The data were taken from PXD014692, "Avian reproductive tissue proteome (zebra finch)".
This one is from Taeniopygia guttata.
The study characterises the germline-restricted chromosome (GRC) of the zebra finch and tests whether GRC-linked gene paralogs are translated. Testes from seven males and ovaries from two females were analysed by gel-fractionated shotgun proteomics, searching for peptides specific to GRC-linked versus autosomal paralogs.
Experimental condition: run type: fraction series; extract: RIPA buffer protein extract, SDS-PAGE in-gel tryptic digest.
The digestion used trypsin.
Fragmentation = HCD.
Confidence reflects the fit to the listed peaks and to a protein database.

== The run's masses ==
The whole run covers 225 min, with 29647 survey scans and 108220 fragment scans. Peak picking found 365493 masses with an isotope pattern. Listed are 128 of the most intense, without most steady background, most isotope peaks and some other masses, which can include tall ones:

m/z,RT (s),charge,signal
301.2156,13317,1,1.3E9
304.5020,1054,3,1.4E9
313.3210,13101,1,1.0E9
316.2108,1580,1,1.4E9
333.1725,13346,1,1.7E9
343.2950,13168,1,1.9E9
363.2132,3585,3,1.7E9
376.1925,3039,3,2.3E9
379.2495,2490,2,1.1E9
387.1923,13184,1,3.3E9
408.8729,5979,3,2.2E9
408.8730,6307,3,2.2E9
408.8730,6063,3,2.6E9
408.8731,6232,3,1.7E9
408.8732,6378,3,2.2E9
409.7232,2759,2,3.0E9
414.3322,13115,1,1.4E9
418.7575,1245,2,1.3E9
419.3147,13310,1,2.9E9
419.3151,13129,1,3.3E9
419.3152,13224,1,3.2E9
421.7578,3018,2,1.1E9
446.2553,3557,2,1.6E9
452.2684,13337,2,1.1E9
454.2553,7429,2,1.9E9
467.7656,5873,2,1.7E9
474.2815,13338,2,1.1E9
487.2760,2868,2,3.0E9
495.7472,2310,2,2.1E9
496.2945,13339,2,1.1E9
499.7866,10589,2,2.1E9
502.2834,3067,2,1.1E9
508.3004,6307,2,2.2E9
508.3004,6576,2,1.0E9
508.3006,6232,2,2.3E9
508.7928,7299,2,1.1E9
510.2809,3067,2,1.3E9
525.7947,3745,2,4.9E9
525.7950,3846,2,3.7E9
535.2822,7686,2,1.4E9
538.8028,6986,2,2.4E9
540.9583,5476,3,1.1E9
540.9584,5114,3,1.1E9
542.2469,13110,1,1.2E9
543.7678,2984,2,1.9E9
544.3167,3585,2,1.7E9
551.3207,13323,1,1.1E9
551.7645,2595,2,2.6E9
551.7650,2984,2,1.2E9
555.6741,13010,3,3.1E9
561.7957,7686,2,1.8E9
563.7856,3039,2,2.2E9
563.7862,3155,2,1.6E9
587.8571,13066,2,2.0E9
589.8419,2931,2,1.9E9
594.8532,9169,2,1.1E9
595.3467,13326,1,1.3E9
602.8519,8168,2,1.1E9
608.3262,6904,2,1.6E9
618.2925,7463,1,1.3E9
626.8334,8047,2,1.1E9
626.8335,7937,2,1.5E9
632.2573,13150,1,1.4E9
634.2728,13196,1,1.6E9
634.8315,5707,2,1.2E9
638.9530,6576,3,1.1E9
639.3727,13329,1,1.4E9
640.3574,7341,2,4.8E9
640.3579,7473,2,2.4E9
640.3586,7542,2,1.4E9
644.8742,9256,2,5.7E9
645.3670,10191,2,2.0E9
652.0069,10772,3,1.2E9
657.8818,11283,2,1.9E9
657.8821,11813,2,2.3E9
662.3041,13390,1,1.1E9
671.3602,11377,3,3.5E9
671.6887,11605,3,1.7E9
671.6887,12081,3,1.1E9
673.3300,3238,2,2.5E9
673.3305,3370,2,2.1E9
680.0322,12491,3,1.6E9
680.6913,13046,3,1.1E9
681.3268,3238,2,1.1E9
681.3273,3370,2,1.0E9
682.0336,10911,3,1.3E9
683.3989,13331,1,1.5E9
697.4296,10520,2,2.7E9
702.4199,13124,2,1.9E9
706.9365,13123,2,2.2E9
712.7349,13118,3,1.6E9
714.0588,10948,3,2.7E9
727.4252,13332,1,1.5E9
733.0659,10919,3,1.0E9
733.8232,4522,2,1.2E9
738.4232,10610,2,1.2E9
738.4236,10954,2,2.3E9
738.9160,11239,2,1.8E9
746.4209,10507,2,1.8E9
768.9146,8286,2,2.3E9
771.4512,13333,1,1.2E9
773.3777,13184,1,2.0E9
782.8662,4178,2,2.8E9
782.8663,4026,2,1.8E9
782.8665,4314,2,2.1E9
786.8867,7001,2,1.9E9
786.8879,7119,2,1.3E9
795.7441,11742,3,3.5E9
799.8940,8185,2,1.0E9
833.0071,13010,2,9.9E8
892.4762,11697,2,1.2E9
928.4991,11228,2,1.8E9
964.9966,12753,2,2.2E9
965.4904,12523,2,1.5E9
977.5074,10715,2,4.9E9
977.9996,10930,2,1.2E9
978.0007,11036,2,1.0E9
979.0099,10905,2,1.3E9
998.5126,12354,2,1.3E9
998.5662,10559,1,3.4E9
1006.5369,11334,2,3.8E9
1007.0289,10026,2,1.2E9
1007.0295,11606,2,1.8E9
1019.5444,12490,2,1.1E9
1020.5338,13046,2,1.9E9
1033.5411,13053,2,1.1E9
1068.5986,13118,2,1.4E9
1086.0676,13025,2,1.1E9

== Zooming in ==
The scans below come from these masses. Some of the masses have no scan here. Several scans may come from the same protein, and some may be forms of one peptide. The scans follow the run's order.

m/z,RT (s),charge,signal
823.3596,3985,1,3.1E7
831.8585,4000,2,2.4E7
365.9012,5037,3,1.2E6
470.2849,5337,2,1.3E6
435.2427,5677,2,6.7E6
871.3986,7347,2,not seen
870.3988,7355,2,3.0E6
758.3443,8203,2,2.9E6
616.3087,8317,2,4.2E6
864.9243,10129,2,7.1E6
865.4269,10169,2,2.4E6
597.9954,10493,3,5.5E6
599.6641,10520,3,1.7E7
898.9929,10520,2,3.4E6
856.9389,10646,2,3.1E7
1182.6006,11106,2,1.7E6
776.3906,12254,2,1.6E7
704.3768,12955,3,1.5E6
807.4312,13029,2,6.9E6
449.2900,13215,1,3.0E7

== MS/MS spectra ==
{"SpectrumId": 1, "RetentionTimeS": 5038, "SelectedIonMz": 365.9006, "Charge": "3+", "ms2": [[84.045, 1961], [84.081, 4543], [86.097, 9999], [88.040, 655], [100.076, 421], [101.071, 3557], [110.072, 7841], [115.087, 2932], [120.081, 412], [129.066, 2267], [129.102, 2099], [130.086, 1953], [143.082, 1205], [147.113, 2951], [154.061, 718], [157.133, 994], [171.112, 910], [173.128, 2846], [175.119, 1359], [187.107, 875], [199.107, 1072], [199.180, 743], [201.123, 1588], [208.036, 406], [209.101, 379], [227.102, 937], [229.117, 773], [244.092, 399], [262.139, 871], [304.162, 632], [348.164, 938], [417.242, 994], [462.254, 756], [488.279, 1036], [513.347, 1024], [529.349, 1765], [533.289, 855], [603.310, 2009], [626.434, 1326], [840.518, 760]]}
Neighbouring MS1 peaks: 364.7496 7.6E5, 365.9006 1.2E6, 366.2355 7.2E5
Top candidate: AALDVLLRPK
Certainty: 0.90
Source protein: Exosome complex component RRP46 (B5FX94)
Fragment matches:
y1 147.11
y4 513.35
y5 626.43
b2 143.08
y1-H2O 129.10
y1-NH3 130.09
a2 115.09
Imm-K-NH3 84.08
Imm-L/I 86.10
Imm-D 88.04

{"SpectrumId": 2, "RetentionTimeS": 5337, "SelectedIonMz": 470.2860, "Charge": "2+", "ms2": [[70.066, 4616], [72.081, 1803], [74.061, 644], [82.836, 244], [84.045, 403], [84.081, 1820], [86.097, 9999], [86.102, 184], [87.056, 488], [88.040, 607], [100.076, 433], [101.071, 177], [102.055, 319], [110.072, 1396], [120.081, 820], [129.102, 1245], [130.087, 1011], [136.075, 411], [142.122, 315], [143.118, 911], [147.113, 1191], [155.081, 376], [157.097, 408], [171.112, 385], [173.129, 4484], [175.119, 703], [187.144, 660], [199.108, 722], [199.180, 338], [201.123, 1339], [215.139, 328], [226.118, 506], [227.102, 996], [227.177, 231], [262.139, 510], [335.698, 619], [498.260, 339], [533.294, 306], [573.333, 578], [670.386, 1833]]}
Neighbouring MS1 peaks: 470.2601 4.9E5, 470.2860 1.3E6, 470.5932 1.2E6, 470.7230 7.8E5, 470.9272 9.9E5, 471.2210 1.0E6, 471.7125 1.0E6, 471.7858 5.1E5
Top candidate: VGLPGVLER
Certainty: 0.98
Source protein: Exosome complex component RRP46 (B5FX94)
Fragment matches:
y1 175.12
y5 573.33
y6 670.39
y6(2+) 335.70
b2 157.10
a2 129.10
int. GL-CO 143.12
int. PG 155.08
int. GL 171.11
Imm-P 70.07
Imm-V 72.08
Imm-E-H2O 84.05
Imm-L/I 86.10
Imm-E 102.06

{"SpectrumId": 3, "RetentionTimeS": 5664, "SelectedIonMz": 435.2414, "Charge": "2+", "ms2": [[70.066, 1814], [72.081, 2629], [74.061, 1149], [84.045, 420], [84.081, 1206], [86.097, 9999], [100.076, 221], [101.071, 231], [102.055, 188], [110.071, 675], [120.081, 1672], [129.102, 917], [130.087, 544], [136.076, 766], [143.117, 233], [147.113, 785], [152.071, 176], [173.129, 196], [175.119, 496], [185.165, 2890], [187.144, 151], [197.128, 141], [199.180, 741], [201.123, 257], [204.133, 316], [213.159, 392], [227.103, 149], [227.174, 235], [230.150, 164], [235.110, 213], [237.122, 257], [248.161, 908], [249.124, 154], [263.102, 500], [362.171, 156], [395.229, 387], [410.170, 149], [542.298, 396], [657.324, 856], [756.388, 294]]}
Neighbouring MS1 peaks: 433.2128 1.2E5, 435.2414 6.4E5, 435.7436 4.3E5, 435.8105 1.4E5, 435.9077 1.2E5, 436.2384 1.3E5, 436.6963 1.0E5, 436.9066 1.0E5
Top candidate: LVDFFTK
Certainty: 0.99
Source protein: Acrosin (LOC115494525, A0A674HHK2)
Fragment matches:
y1 147.11
y2 248.16
y3 395.23
y4 542.30
y5 657.32
y6 756.39
b2 213.16
y1-H2O 129.10
y1-NH3 130.09
y2-H2O 230.15
a2 185.17
int. DF-CO 235.11
int. FT 249.12
int. DF 263.10
int. VDF 362.17
int. DFF 410.17
Imm-V 72.08
Imm-T 74.06
Imm-K-NH3 84.08
Imm-L/I 86.10
Imm-F 120.08

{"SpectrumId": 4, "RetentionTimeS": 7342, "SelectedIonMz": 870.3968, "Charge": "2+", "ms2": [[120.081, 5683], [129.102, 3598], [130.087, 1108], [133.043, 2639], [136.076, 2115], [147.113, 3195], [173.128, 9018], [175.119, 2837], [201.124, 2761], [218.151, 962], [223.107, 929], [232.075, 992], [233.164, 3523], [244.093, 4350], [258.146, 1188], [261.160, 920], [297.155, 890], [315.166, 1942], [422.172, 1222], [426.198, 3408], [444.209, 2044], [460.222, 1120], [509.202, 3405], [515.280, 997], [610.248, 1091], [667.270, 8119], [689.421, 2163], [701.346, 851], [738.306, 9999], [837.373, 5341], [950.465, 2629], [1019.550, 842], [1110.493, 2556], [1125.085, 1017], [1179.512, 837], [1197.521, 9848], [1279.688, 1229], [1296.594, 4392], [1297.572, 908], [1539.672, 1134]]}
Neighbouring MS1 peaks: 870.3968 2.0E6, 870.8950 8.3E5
Top candidate: SLGGEVSC[Carbamidomethyl]LVAGTSC[Carbamidomethyl]DK
Certainty: 0.99
Source protein: Electron transfer flavoprotein subunit alpha (ETFA, H0YZD0)
Fragment matches:
y1 147.11
y3 422.17
y4 509.20
y5 610.25
y6 667.27
y7 738.31
y8 837.37
y9 950.47
y10 1110.49
y11 1197.52
y12 1296.59
y15 1539.67
b2 201.12
b3 258.15
b4 315.17
b5 444.21
y1-H2O 129.10
y1-NH3 130.09
y11-H2O 1179.51
b4-H2O 297.16
b5-H2O 426.20
a2 173.13
int. GGE 244.09
int. VSC[Carbamidomethyl]L 460.22
Imm-C(cam) 133.04

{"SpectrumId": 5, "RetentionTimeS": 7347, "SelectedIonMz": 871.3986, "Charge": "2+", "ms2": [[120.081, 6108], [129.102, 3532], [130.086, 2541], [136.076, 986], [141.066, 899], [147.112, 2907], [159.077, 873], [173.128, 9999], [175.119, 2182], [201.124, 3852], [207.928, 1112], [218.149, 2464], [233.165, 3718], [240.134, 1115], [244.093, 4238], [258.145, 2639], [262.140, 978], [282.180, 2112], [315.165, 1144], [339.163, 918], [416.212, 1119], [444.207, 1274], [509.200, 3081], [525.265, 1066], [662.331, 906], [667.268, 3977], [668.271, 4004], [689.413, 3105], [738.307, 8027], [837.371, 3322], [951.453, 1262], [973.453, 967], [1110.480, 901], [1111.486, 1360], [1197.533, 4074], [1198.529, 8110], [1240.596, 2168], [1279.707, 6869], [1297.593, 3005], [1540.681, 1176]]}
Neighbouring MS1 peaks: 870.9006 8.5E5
Top candidate: SLGGEVSC[Carbamidomethyl]LVAGTSC[Carbamidomethyl]DK at M+2
Certainty: 0.99
Source protein: Electron transfer flavoprotein subunit alpha (ETFA, H0YZD0)
Fragment matches:
y1 147.11
y2 262.14
y4 509.20
y6 667.27
y7 738.31
y8 837.37
y10 1110.48
y11 1197.53
b2 201.12
b3 258.15
b4 315.17
b5 444.21
y1-H2O 129.10
y1-NH3 130.09
b3-H2O 240.13
b6-H2O 525.27
a2 173.13
a5 416.21
int. GT-H2O 141.07
int. GT 159.08
int. GGE 244.09
y6+i 668.27
y10+i 1111.49
y11+i 1198.53

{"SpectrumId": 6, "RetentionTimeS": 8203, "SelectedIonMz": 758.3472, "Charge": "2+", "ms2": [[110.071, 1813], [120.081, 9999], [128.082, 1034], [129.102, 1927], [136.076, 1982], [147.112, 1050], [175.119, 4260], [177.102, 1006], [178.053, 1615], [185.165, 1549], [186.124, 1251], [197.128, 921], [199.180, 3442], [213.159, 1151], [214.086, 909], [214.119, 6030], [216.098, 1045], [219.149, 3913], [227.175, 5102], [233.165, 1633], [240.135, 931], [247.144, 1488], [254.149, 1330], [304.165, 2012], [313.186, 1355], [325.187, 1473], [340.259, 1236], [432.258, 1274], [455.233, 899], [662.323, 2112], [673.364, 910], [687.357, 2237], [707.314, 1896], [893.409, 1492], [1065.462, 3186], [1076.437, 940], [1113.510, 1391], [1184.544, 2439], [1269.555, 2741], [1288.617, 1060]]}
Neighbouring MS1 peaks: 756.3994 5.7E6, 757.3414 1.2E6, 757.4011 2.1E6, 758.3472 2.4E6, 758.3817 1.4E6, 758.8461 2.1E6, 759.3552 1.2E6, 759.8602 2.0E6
Top candidate: VFGFGDSVC[Carbamidomethyl]DSLGR
Certainty: 0.99
Source protein: Acrosin-binding protein (ACRBP, H0ZSX1)
Fragment matches:
y1 175.12
y4 432.26
y6 707.31
y8 893.41
y10 1065.46
y12 1269.56
b2 247.14
b3 304.17
a2 219.15
Imm-F 120.08

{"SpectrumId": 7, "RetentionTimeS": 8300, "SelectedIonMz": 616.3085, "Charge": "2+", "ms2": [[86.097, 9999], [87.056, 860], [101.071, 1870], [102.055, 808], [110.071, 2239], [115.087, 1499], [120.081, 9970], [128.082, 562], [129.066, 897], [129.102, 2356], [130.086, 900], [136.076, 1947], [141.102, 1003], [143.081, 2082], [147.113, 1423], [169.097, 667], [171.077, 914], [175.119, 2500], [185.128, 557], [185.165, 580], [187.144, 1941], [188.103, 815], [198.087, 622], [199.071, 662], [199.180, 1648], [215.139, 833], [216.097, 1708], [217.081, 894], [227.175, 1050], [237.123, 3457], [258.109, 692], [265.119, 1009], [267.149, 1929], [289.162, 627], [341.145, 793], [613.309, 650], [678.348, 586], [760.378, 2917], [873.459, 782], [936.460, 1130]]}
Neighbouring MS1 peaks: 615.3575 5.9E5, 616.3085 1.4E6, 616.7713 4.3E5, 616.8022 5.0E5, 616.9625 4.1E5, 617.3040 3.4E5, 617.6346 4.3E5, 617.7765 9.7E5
Top candidate: AADTIFQFYR
Certainty: 0.99
Source protein: Exosome complex component RRP46 (B5FX94)
Fragment matches:
y1 175.12
y4 613.31
y5 760.38
y6 873.46
b2 143.08
b3 258.11
b4-H2O 341.15
a2 115.09
int. TI-CO 187.14
int. DT-H2O 199.07
int. TI 215.14
int. DT 217.08
Imm-L/I 86.10
Imm-Q 101.07
Imm-F 120.08
Imm-Y 136.08

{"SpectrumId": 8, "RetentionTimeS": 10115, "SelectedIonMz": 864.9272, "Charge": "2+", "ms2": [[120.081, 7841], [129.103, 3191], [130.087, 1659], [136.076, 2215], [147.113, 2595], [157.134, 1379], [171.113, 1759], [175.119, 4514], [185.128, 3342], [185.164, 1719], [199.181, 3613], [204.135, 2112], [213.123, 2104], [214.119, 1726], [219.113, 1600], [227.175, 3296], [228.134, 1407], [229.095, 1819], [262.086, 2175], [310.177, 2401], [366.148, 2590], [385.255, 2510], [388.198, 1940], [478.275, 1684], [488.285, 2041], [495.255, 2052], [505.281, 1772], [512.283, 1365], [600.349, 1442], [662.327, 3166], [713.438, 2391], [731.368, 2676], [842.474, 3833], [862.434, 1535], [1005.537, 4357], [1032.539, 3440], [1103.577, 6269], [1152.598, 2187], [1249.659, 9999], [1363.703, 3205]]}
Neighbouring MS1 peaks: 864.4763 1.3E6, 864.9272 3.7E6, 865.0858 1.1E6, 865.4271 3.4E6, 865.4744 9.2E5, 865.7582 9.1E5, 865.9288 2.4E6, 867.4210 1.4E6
Top candidate: FAM[Oxidation]NPFYELNTPIR
Certainty: 0.99
Source protein: Trafficking protein particle complex subunit 2 (TRAPPC2, H0ZD04)
Fragment matches:
y1 175.12
y3 385.26
y5 600.35
y6 713.44
y7 842.47
y8 1005.54
y9 1152.60
y10 1249.66
y11 1363.70
b2 219.11
b3 366.15
int. LN 228.13
int. M[Oxidation]N 262.09
Imm-F 120.08
Imm-Y 136.08
Looks chimeric with: LAVNNIAGIEEVNMIK [z=2] - y1 147.11, b2 185.13, y4 505.28, b5 512.28, y7 862.43, y9 1032.54, y10 1103.58

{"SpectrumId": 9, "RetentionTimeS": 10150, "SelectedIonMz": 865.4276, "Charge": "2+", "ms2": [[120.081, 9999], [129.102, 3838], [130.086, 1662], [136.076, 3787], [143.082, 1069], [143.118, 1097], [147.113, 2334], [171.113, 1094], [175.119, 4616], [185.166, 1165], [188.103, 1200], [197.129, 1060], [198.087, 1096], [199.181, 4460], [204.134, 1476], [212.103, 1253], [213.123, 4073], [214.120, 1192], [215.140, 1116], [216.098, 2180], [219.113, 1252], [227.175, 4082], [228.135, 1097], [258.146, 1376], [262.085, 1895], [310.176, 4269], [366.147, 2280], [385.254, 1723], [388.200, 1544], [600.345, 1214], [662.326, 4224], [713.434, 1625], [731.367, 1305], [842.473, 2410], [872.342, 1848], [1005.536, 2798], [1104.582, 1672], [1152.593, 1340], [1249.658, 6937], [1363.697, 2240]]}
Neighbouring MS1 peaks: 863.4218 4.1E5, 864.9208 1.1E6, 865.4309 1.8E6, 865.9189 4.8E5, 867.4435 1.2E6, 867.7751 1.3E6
Top candidate: FAM[Oxidation]NPFYELNTPIR at M+1
Certainty: 0.99
Source protein: Trafficking protein particle complex subunit 2 (TRAPPC2, H0ZD04)
Fragment matches:
y1 175.12
y3 385.25
y5 600.35
y6 713.43
y7 842.47
y8 1005.54
y9 1152.59
y10 1249.66
y11 1363.70
b2 219.11
b3 366.15
int. NT-CO 188.10
int. NT-H2O 198.09
int. NP 212.10
int. NT 216.10
int. LN 228.14
int. M[Oxidation]N 262.09
Imm-F 120.08
Imm-Y 136.08

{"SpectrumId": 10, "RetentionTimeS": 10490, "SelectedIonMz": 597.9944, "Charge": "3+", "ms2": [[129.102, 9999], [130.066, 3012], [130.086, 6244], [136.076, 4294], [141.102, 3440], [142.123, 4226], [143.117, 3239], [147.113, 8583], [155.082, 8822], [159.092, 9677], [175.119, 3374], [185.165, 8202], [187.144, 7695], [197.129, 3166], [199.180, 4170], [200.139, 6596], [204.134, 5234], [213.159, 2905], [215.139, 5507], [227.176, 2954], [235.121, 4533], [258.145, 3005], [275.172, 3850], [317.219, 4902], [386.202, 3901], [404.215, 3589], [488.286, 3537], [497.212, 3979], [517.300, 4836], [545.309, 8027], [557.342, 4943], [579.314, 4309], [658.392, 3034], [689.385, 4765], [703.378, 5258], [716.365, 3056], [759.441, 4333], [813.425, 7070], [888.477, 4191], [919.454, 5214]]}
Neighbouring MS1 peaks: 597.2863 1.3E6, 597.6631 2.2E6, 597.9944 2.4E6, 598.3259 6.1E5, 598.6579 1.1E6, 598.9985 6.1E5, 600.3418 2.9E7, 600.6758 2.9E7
Top candidate: LTPPPPVGISEWIEQK at M+1
Certainty: 0.99
Source protein: Electron transfer flavoprotein subunit alpha (ETFA, H0YZD0)
Fragment matches:
y1 147.11
y2 275.17
y3 404.22
y4 517.30
y5 703.38
y7 919.45
b2 215.14
b8 759.44
y1-H2O 129.10
y1-NH3 130.09
y2-NH3 258.15
y3-H2O 386.20
b2-H2O 197.13
b5-H2O 488.29
a2 187.14
int. PPPPVG 545.31
Imm-W 159.09

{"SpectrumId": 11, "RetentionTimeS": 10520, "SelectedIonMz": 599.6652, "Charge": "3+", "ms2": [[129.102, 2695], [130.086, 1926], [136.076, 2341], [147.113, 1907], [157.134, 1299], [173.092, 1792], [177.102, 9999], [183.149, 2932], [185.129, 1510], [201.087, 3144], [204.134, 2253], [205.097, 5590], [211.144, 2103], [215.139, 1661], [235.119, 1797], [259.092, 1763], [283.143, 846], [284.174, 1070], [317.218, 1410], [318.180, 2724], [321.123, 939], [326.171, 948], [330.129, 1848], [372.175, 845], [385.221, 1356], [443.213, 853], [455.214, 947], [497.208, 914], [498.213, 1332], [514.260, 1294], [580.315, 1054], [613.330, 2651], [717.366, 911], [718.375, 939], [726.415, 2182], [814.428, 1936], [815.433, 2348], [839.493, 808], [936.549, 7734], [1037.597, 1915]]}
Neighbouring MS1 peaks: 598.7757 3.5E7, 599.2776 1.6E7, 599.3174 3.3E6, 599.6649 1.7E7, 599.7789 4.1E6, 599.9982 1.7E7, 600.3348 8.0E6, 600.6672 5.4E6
Top candidate: GFLAEELTPLIVETHK
Certainty: 0.99
Source protein: Electron transfer flavoprotein subunit alpha (ETFA, H0YZD0)
Fragment matches:
y1 147.11
y2 284.17
y3 385.22
y4 514.26
y5 613.33
y6 726.42
y7 839.49
y8 936.55
y9 1037.60
b2 205.10
b3 318.18
y1-H2O 129.10
y1-NH3 130.09
a2 177.10
int. LA-CO 157.13
int. AE-CO 173.09
int. PL-CO 183.15
int. LA 185.13
int. AE 201.09
int. PL 211.14
int. LT 215.14
int. EE 259.09
int. AEE 330.13
int. EEL 372.18
int. LAEE 443.21

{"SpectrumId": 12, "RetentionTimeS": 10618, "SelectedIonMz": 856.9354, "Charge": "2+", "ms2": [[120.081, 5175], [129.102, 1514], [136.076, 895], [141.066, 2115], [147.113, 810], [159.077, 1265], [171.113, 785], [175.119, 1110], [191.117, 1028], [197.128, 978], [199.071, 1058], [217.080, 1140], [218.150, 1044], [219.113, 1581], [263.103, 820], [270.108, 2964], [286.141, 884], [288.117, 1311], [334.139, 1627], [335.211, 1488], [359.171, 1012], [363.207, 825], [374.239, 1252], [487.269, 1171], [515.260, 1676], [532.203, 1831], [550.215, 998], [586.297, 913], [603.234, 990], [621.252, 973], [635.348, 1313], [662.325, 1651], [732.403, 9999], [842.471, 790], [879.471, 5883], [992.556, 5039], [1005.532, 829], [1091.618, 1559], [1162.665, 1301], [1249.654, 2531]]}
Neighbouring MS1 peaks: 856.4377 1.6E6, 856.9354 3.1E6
Top candidate: ASEFDAVIFPGGFGVAK at M+1
Certainty: 0.90
Source protein: Glutamine amidotransferase-like class 1 domain-containing protein 3A, mitochondrial (LOC100222462, H0ZQN2)
Fragment matches:
y1 147.11
y2 218.15
y4 374.24
y7 635.35
y8 732.40
y9 879.47
y10 992.56
y11 1091.62
y12 1162.67
b2 159.08
b3 288.12
b5 550.22
b6 621.25
y1-H2O 129.10
b2-H2O 141.07
b3-H2O 270.11
b5-H2O 532.20
b6-H2O 603.23
int. AV 171.11
int. SE-H2O 199.07
int. SE 217.08
int. FD 263.10
int. DAV 286.14
int. FDA 334.14
int. FPGG 359.17
int. PGGFGV 515.26
Imm-F 120.08

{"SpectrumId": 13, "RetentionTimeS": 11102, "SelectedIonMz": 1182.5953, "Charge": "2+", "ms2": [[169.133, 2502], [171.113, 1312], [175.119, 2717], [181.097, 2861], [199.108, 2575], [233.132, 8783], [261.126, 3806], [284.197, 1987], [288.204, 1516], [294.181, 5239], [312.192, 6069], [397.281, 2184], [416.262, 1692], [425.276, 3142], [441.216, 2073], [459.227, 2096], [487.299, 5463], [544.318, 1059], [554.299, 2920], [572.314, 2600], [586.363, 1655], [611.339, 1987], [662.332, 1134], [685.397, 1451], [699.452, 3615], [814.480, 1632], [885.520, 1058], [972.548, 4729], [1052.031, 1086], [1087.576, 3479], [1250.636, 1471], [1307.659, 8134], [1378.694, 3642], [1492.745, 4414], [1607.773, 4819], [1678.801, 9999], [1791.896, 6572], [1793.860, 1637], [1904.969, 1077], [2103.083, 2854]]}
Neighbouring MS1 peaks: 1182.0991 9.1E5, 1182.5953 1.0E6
Top candidate: M[Oxidation]IPTIIADNAGYDSADLVAQLR at M+1
Certainty: 0.99
Source protein: T-complex protein 1 subunit beta (CCT2, A0A674H133)
Fragment matches:
y1 175.12
y2 288.20
y3 416.26
y4 487.30
y5 586.36
y6 699.45
y7 814.48
y8 885.52
y9 972.55
y10 1087.58
y11 1250.64
y12 1307.66
y13 1378.69
y14 1492.75
y15 1607.77
y16 1678.80
y17 1791.90
y18 1904.97
y20 2103.08
y20(2+) 1052.03
b2 261.13
b4 459.23
b5 572.31
b6 685.40
b3-CH4SO 294.18
b4-H2O 441.22
b5-H2O 554.30
a2 233.13
a5 544.32
int. VA 171.11
int. PT-H2O 181.10
int. PT 199.11
int. LVA 284.20
int. IPT 312.19
int. IPTI 425.28
int. PTIIAD 611.34

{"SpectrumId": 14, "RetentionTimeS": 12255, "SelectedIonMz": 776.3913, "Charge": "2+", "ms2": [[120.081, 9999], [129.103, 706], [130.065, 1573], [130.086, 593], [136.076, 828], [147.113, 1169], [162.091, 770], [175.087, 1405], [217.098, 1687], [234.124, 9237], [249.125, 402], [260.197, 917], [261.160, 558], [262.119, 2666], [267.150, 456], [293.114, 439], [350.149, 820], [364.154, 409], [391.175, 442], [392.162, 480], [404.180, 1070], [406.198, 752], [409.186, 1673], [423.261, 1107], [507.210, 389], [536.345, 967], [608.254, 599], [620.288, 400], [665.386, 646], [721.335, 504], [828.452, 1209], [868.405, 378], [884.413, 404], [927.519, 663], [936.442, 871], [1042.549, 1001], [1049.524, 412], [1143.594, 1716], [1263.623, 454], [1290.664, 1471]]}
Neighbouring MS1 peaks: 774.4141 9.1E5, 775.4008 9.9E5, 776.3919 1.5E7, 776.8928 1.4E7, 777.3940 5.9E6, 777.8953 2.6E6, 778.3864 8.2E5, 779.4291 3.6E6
Top candidate: NFFTDVYELYIK
Certainty: 0.99
Source protein: Trafficking protein particle complex subunit 2 (TRAPPC2, H0ZD04)
Fragment matches:
y1 147.11
y2 260.20
y3 423.26
y4 536.35
y5 665.39
y6 828.45
y7 927.52
y8 1042.55
y9 1143.59
y10 1290.66
b2 262.12
b3 409.19
y1-H2O 129.10
y1-NH3 130.09
b3-H2O 391.18
b3-NH3 392.16
a2 234.12
int. FT 249.13
int. YE 293.11
int. FTD 364.15
int. YEL 406.20
int. DVYE 507.21
Imm-F 120.08
Imm-Y 136.08

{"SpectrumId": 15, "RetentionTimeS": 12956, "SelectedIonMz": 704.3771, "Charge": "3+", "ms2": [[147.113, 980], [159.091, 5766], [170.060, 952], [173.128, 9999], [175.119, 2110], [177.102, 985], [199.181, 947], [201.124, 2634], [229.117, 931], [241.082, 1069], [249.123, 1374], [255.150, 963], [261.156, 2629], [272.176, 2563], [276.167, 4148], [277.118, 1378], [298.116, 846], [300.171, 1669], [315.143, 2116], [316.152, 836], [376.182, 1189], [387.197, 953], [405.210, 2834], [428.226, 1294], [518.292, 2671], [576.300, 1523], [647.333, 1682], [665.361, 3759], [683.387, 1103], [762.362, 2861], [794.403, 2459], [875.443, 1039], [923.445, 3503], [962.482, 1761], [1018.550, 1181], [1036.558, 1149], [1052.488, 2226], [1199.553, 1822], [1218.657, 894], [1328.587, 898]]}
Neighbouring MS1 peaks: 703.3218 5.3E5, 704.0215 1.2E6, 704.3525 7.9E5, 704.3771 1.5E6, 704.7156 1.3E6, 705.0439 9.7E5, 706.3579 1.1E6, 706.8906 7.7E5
Top candidate: SIWQLIHSALSLDASLDNK
Certainty: 0.99
Source protein: Acrosin-binding protein (ACRBP, H0ZSX1)
Fragment matches:
y1 147.11
y2 261.16
y3 376.18
y5 576.30
y6 647.33
y7 762.36
y8 875.44
y9 962.48
b2 201.12
b9 1036.56
b9-H2O 1018.55
b11-H2O 1218.66
a2 173.13
int. LD 229.12
int. WQ 315.14
int. SLD 316.15
int. IWQ 428.23
Imm-W 159.09
Looks chimeric with: WLLAAAGVEFEEEFLETR [z=3] - y1 175.12, y2 276.17, b2 300.17, y3 405.21, y4 518.29, y5 665.36, b7 683.39, y6 794.40, y7 923.45, y8 1052.49, y9 1199.55

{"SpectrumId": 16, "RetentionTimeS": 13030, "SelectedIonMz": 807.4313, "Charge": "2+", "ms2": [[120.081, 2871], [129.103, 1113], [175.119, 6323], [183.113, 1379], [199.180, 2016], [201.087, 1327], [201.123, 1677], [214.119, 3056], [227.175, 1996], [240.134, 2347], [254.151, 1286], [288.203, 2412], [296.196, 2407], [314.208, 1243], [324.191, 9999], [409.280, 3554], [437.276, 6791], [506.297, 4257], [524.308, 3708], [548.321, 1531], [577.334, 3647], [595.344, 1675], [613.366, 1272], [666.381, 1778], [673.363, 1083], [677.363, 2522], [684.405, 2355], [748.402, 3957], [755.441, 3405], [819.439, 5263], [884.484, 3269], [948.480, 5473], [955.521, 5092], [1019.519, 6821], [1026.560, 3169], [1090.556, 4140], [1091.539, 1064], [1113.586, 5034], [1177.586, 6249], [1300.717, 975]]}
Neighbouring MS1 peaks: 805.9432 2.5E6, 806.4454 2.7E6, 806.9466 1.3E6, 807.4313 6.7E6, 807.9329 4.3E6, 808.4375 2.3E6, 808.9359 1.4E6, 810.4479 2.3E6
Top candidate: [Gln->pyro-Glu]-QVLLSAAEAAEM[Oxidation]ILR
Certainty: 0.99
Source protein: T-complex protein 1 subunit beta (CCT2, A0A674H133)
Fragment matches:
y1 175.12
y2 288.20
y4 548.32
y5 677.36
y6 748.40
y7 819.44
y8 948.48
y9 1019.52
y10 1090.56
y11 1177.59
b3 324.19
b4 437.28
b5 524.31
b6 595.34
b7 666.38
y5-CH4SO 613.37
y6-CH4SO 684.41
y7-CH4SO 755.44
y8-CH4SO 884.48
y9-CH4SO 955.52
y10-CH4SO 1026.56
y11-CH4SO 1113.59
b5-H2O 506.30
b6-H2O 577.33
a2 183.11
a3 296.20
a4 409.28
int. LL-CO 199.18
int. AE 201.09
int. LS 201.12
int. LL 227.18
int. LLS 314.21

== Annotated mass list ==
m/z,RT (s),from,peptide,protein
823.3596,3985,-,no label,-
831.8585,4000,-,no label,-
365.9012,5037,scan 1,AALDVLLRPK,Exosome complex component RRP46 (B5FX94)
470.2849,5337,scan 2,VGLPGVLER,Exosome complex component RRP46 (B5FX94)
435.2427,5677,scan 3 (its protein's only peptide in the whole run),LVDFFTK,Acrosin (A0A674HHK2) (rests on one peptide)
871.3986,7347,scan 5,SLGGEVSC[Carbamidomethyl]LVAGTSC[Carbamidomethyl]DK at M+2,ETFA
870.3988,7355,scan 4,SLGGEVSC[Carbamidomethyl]LVAGTSC[Carbamidomethyl]DK,ETFA
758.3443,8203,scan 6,VFGFGDSVC[Carbamidomethyl]DSLGR,ACRBP
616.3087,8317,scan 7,AADTIFQFYR,Exosome complex component RRP46 (B5FX94)
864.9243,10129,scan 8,FAM[Oxidation]NPFYELNTPIR,TRAPPC2
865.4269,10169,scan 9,FAM[Oxidation]NPFYELNTPIR at M+1,TRAPPC2
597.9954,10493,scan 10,LTPPPPVGISEWIEQK at M+1,ETFA
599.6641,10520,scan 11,GFLAEELTPLIVETHK,ETFA
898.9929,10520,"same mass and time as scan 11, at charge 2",GFLAEELTPLIVETHK,ETFA
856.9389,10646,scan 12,ASEFDAVIFPGGFGVAK at M+1,"Glutamine amidotransferase-like class 1 domain-containing protein 3A, mitochondrial (H0ZQN2)"
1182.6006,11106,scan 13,M[Oxidation]IPTIIADNAGYDSADLVAQLR at M+1,CCT2
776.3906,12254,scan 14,NFFTDVYELYIK,TRAPPC2
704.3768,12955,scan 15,SIWQLIHSALSLDASLDNK,ACRBP
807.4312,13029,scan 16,[Gln->pyro-Glu]-QVLLSAAEAAEM[Oxidation]ILR,CCT2
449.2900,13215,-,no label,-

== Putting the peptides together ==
- Scans 1, 2 and 7: 3 peptides of Exosome complex component RRP46 (B5FX94). These scans cover residues 63-81 and 205-214 of its 224 residues.
- Scans 4, 5, 10 and 11: 3 peptides of Electron transfer flavoprotein subunit alpha (ETFA, H0YZD0). These scans cover residues 41-57, 81-96 and 183-198 of its 339 residues.
- Scans 6 and 15: 2 peptides of Acrosin-binding protein (ACRBP, H0ZSX1). These scans cover residues 204-222 and 284-297 of its 477 residues.
- Scans 8, 9 and 14: 2 peptides of Trafficking protein particle complex subunit 2 (TRAPPC2, H0ZD04). These scans cover residues 107-132 of its 150 residues.
- Scans 13 and 16: 2 peptides of T-complex protein 1 subunit beta (CCT2, A0A674H133). These scans cover residues 470-491 and 527-541 of its 560 residues.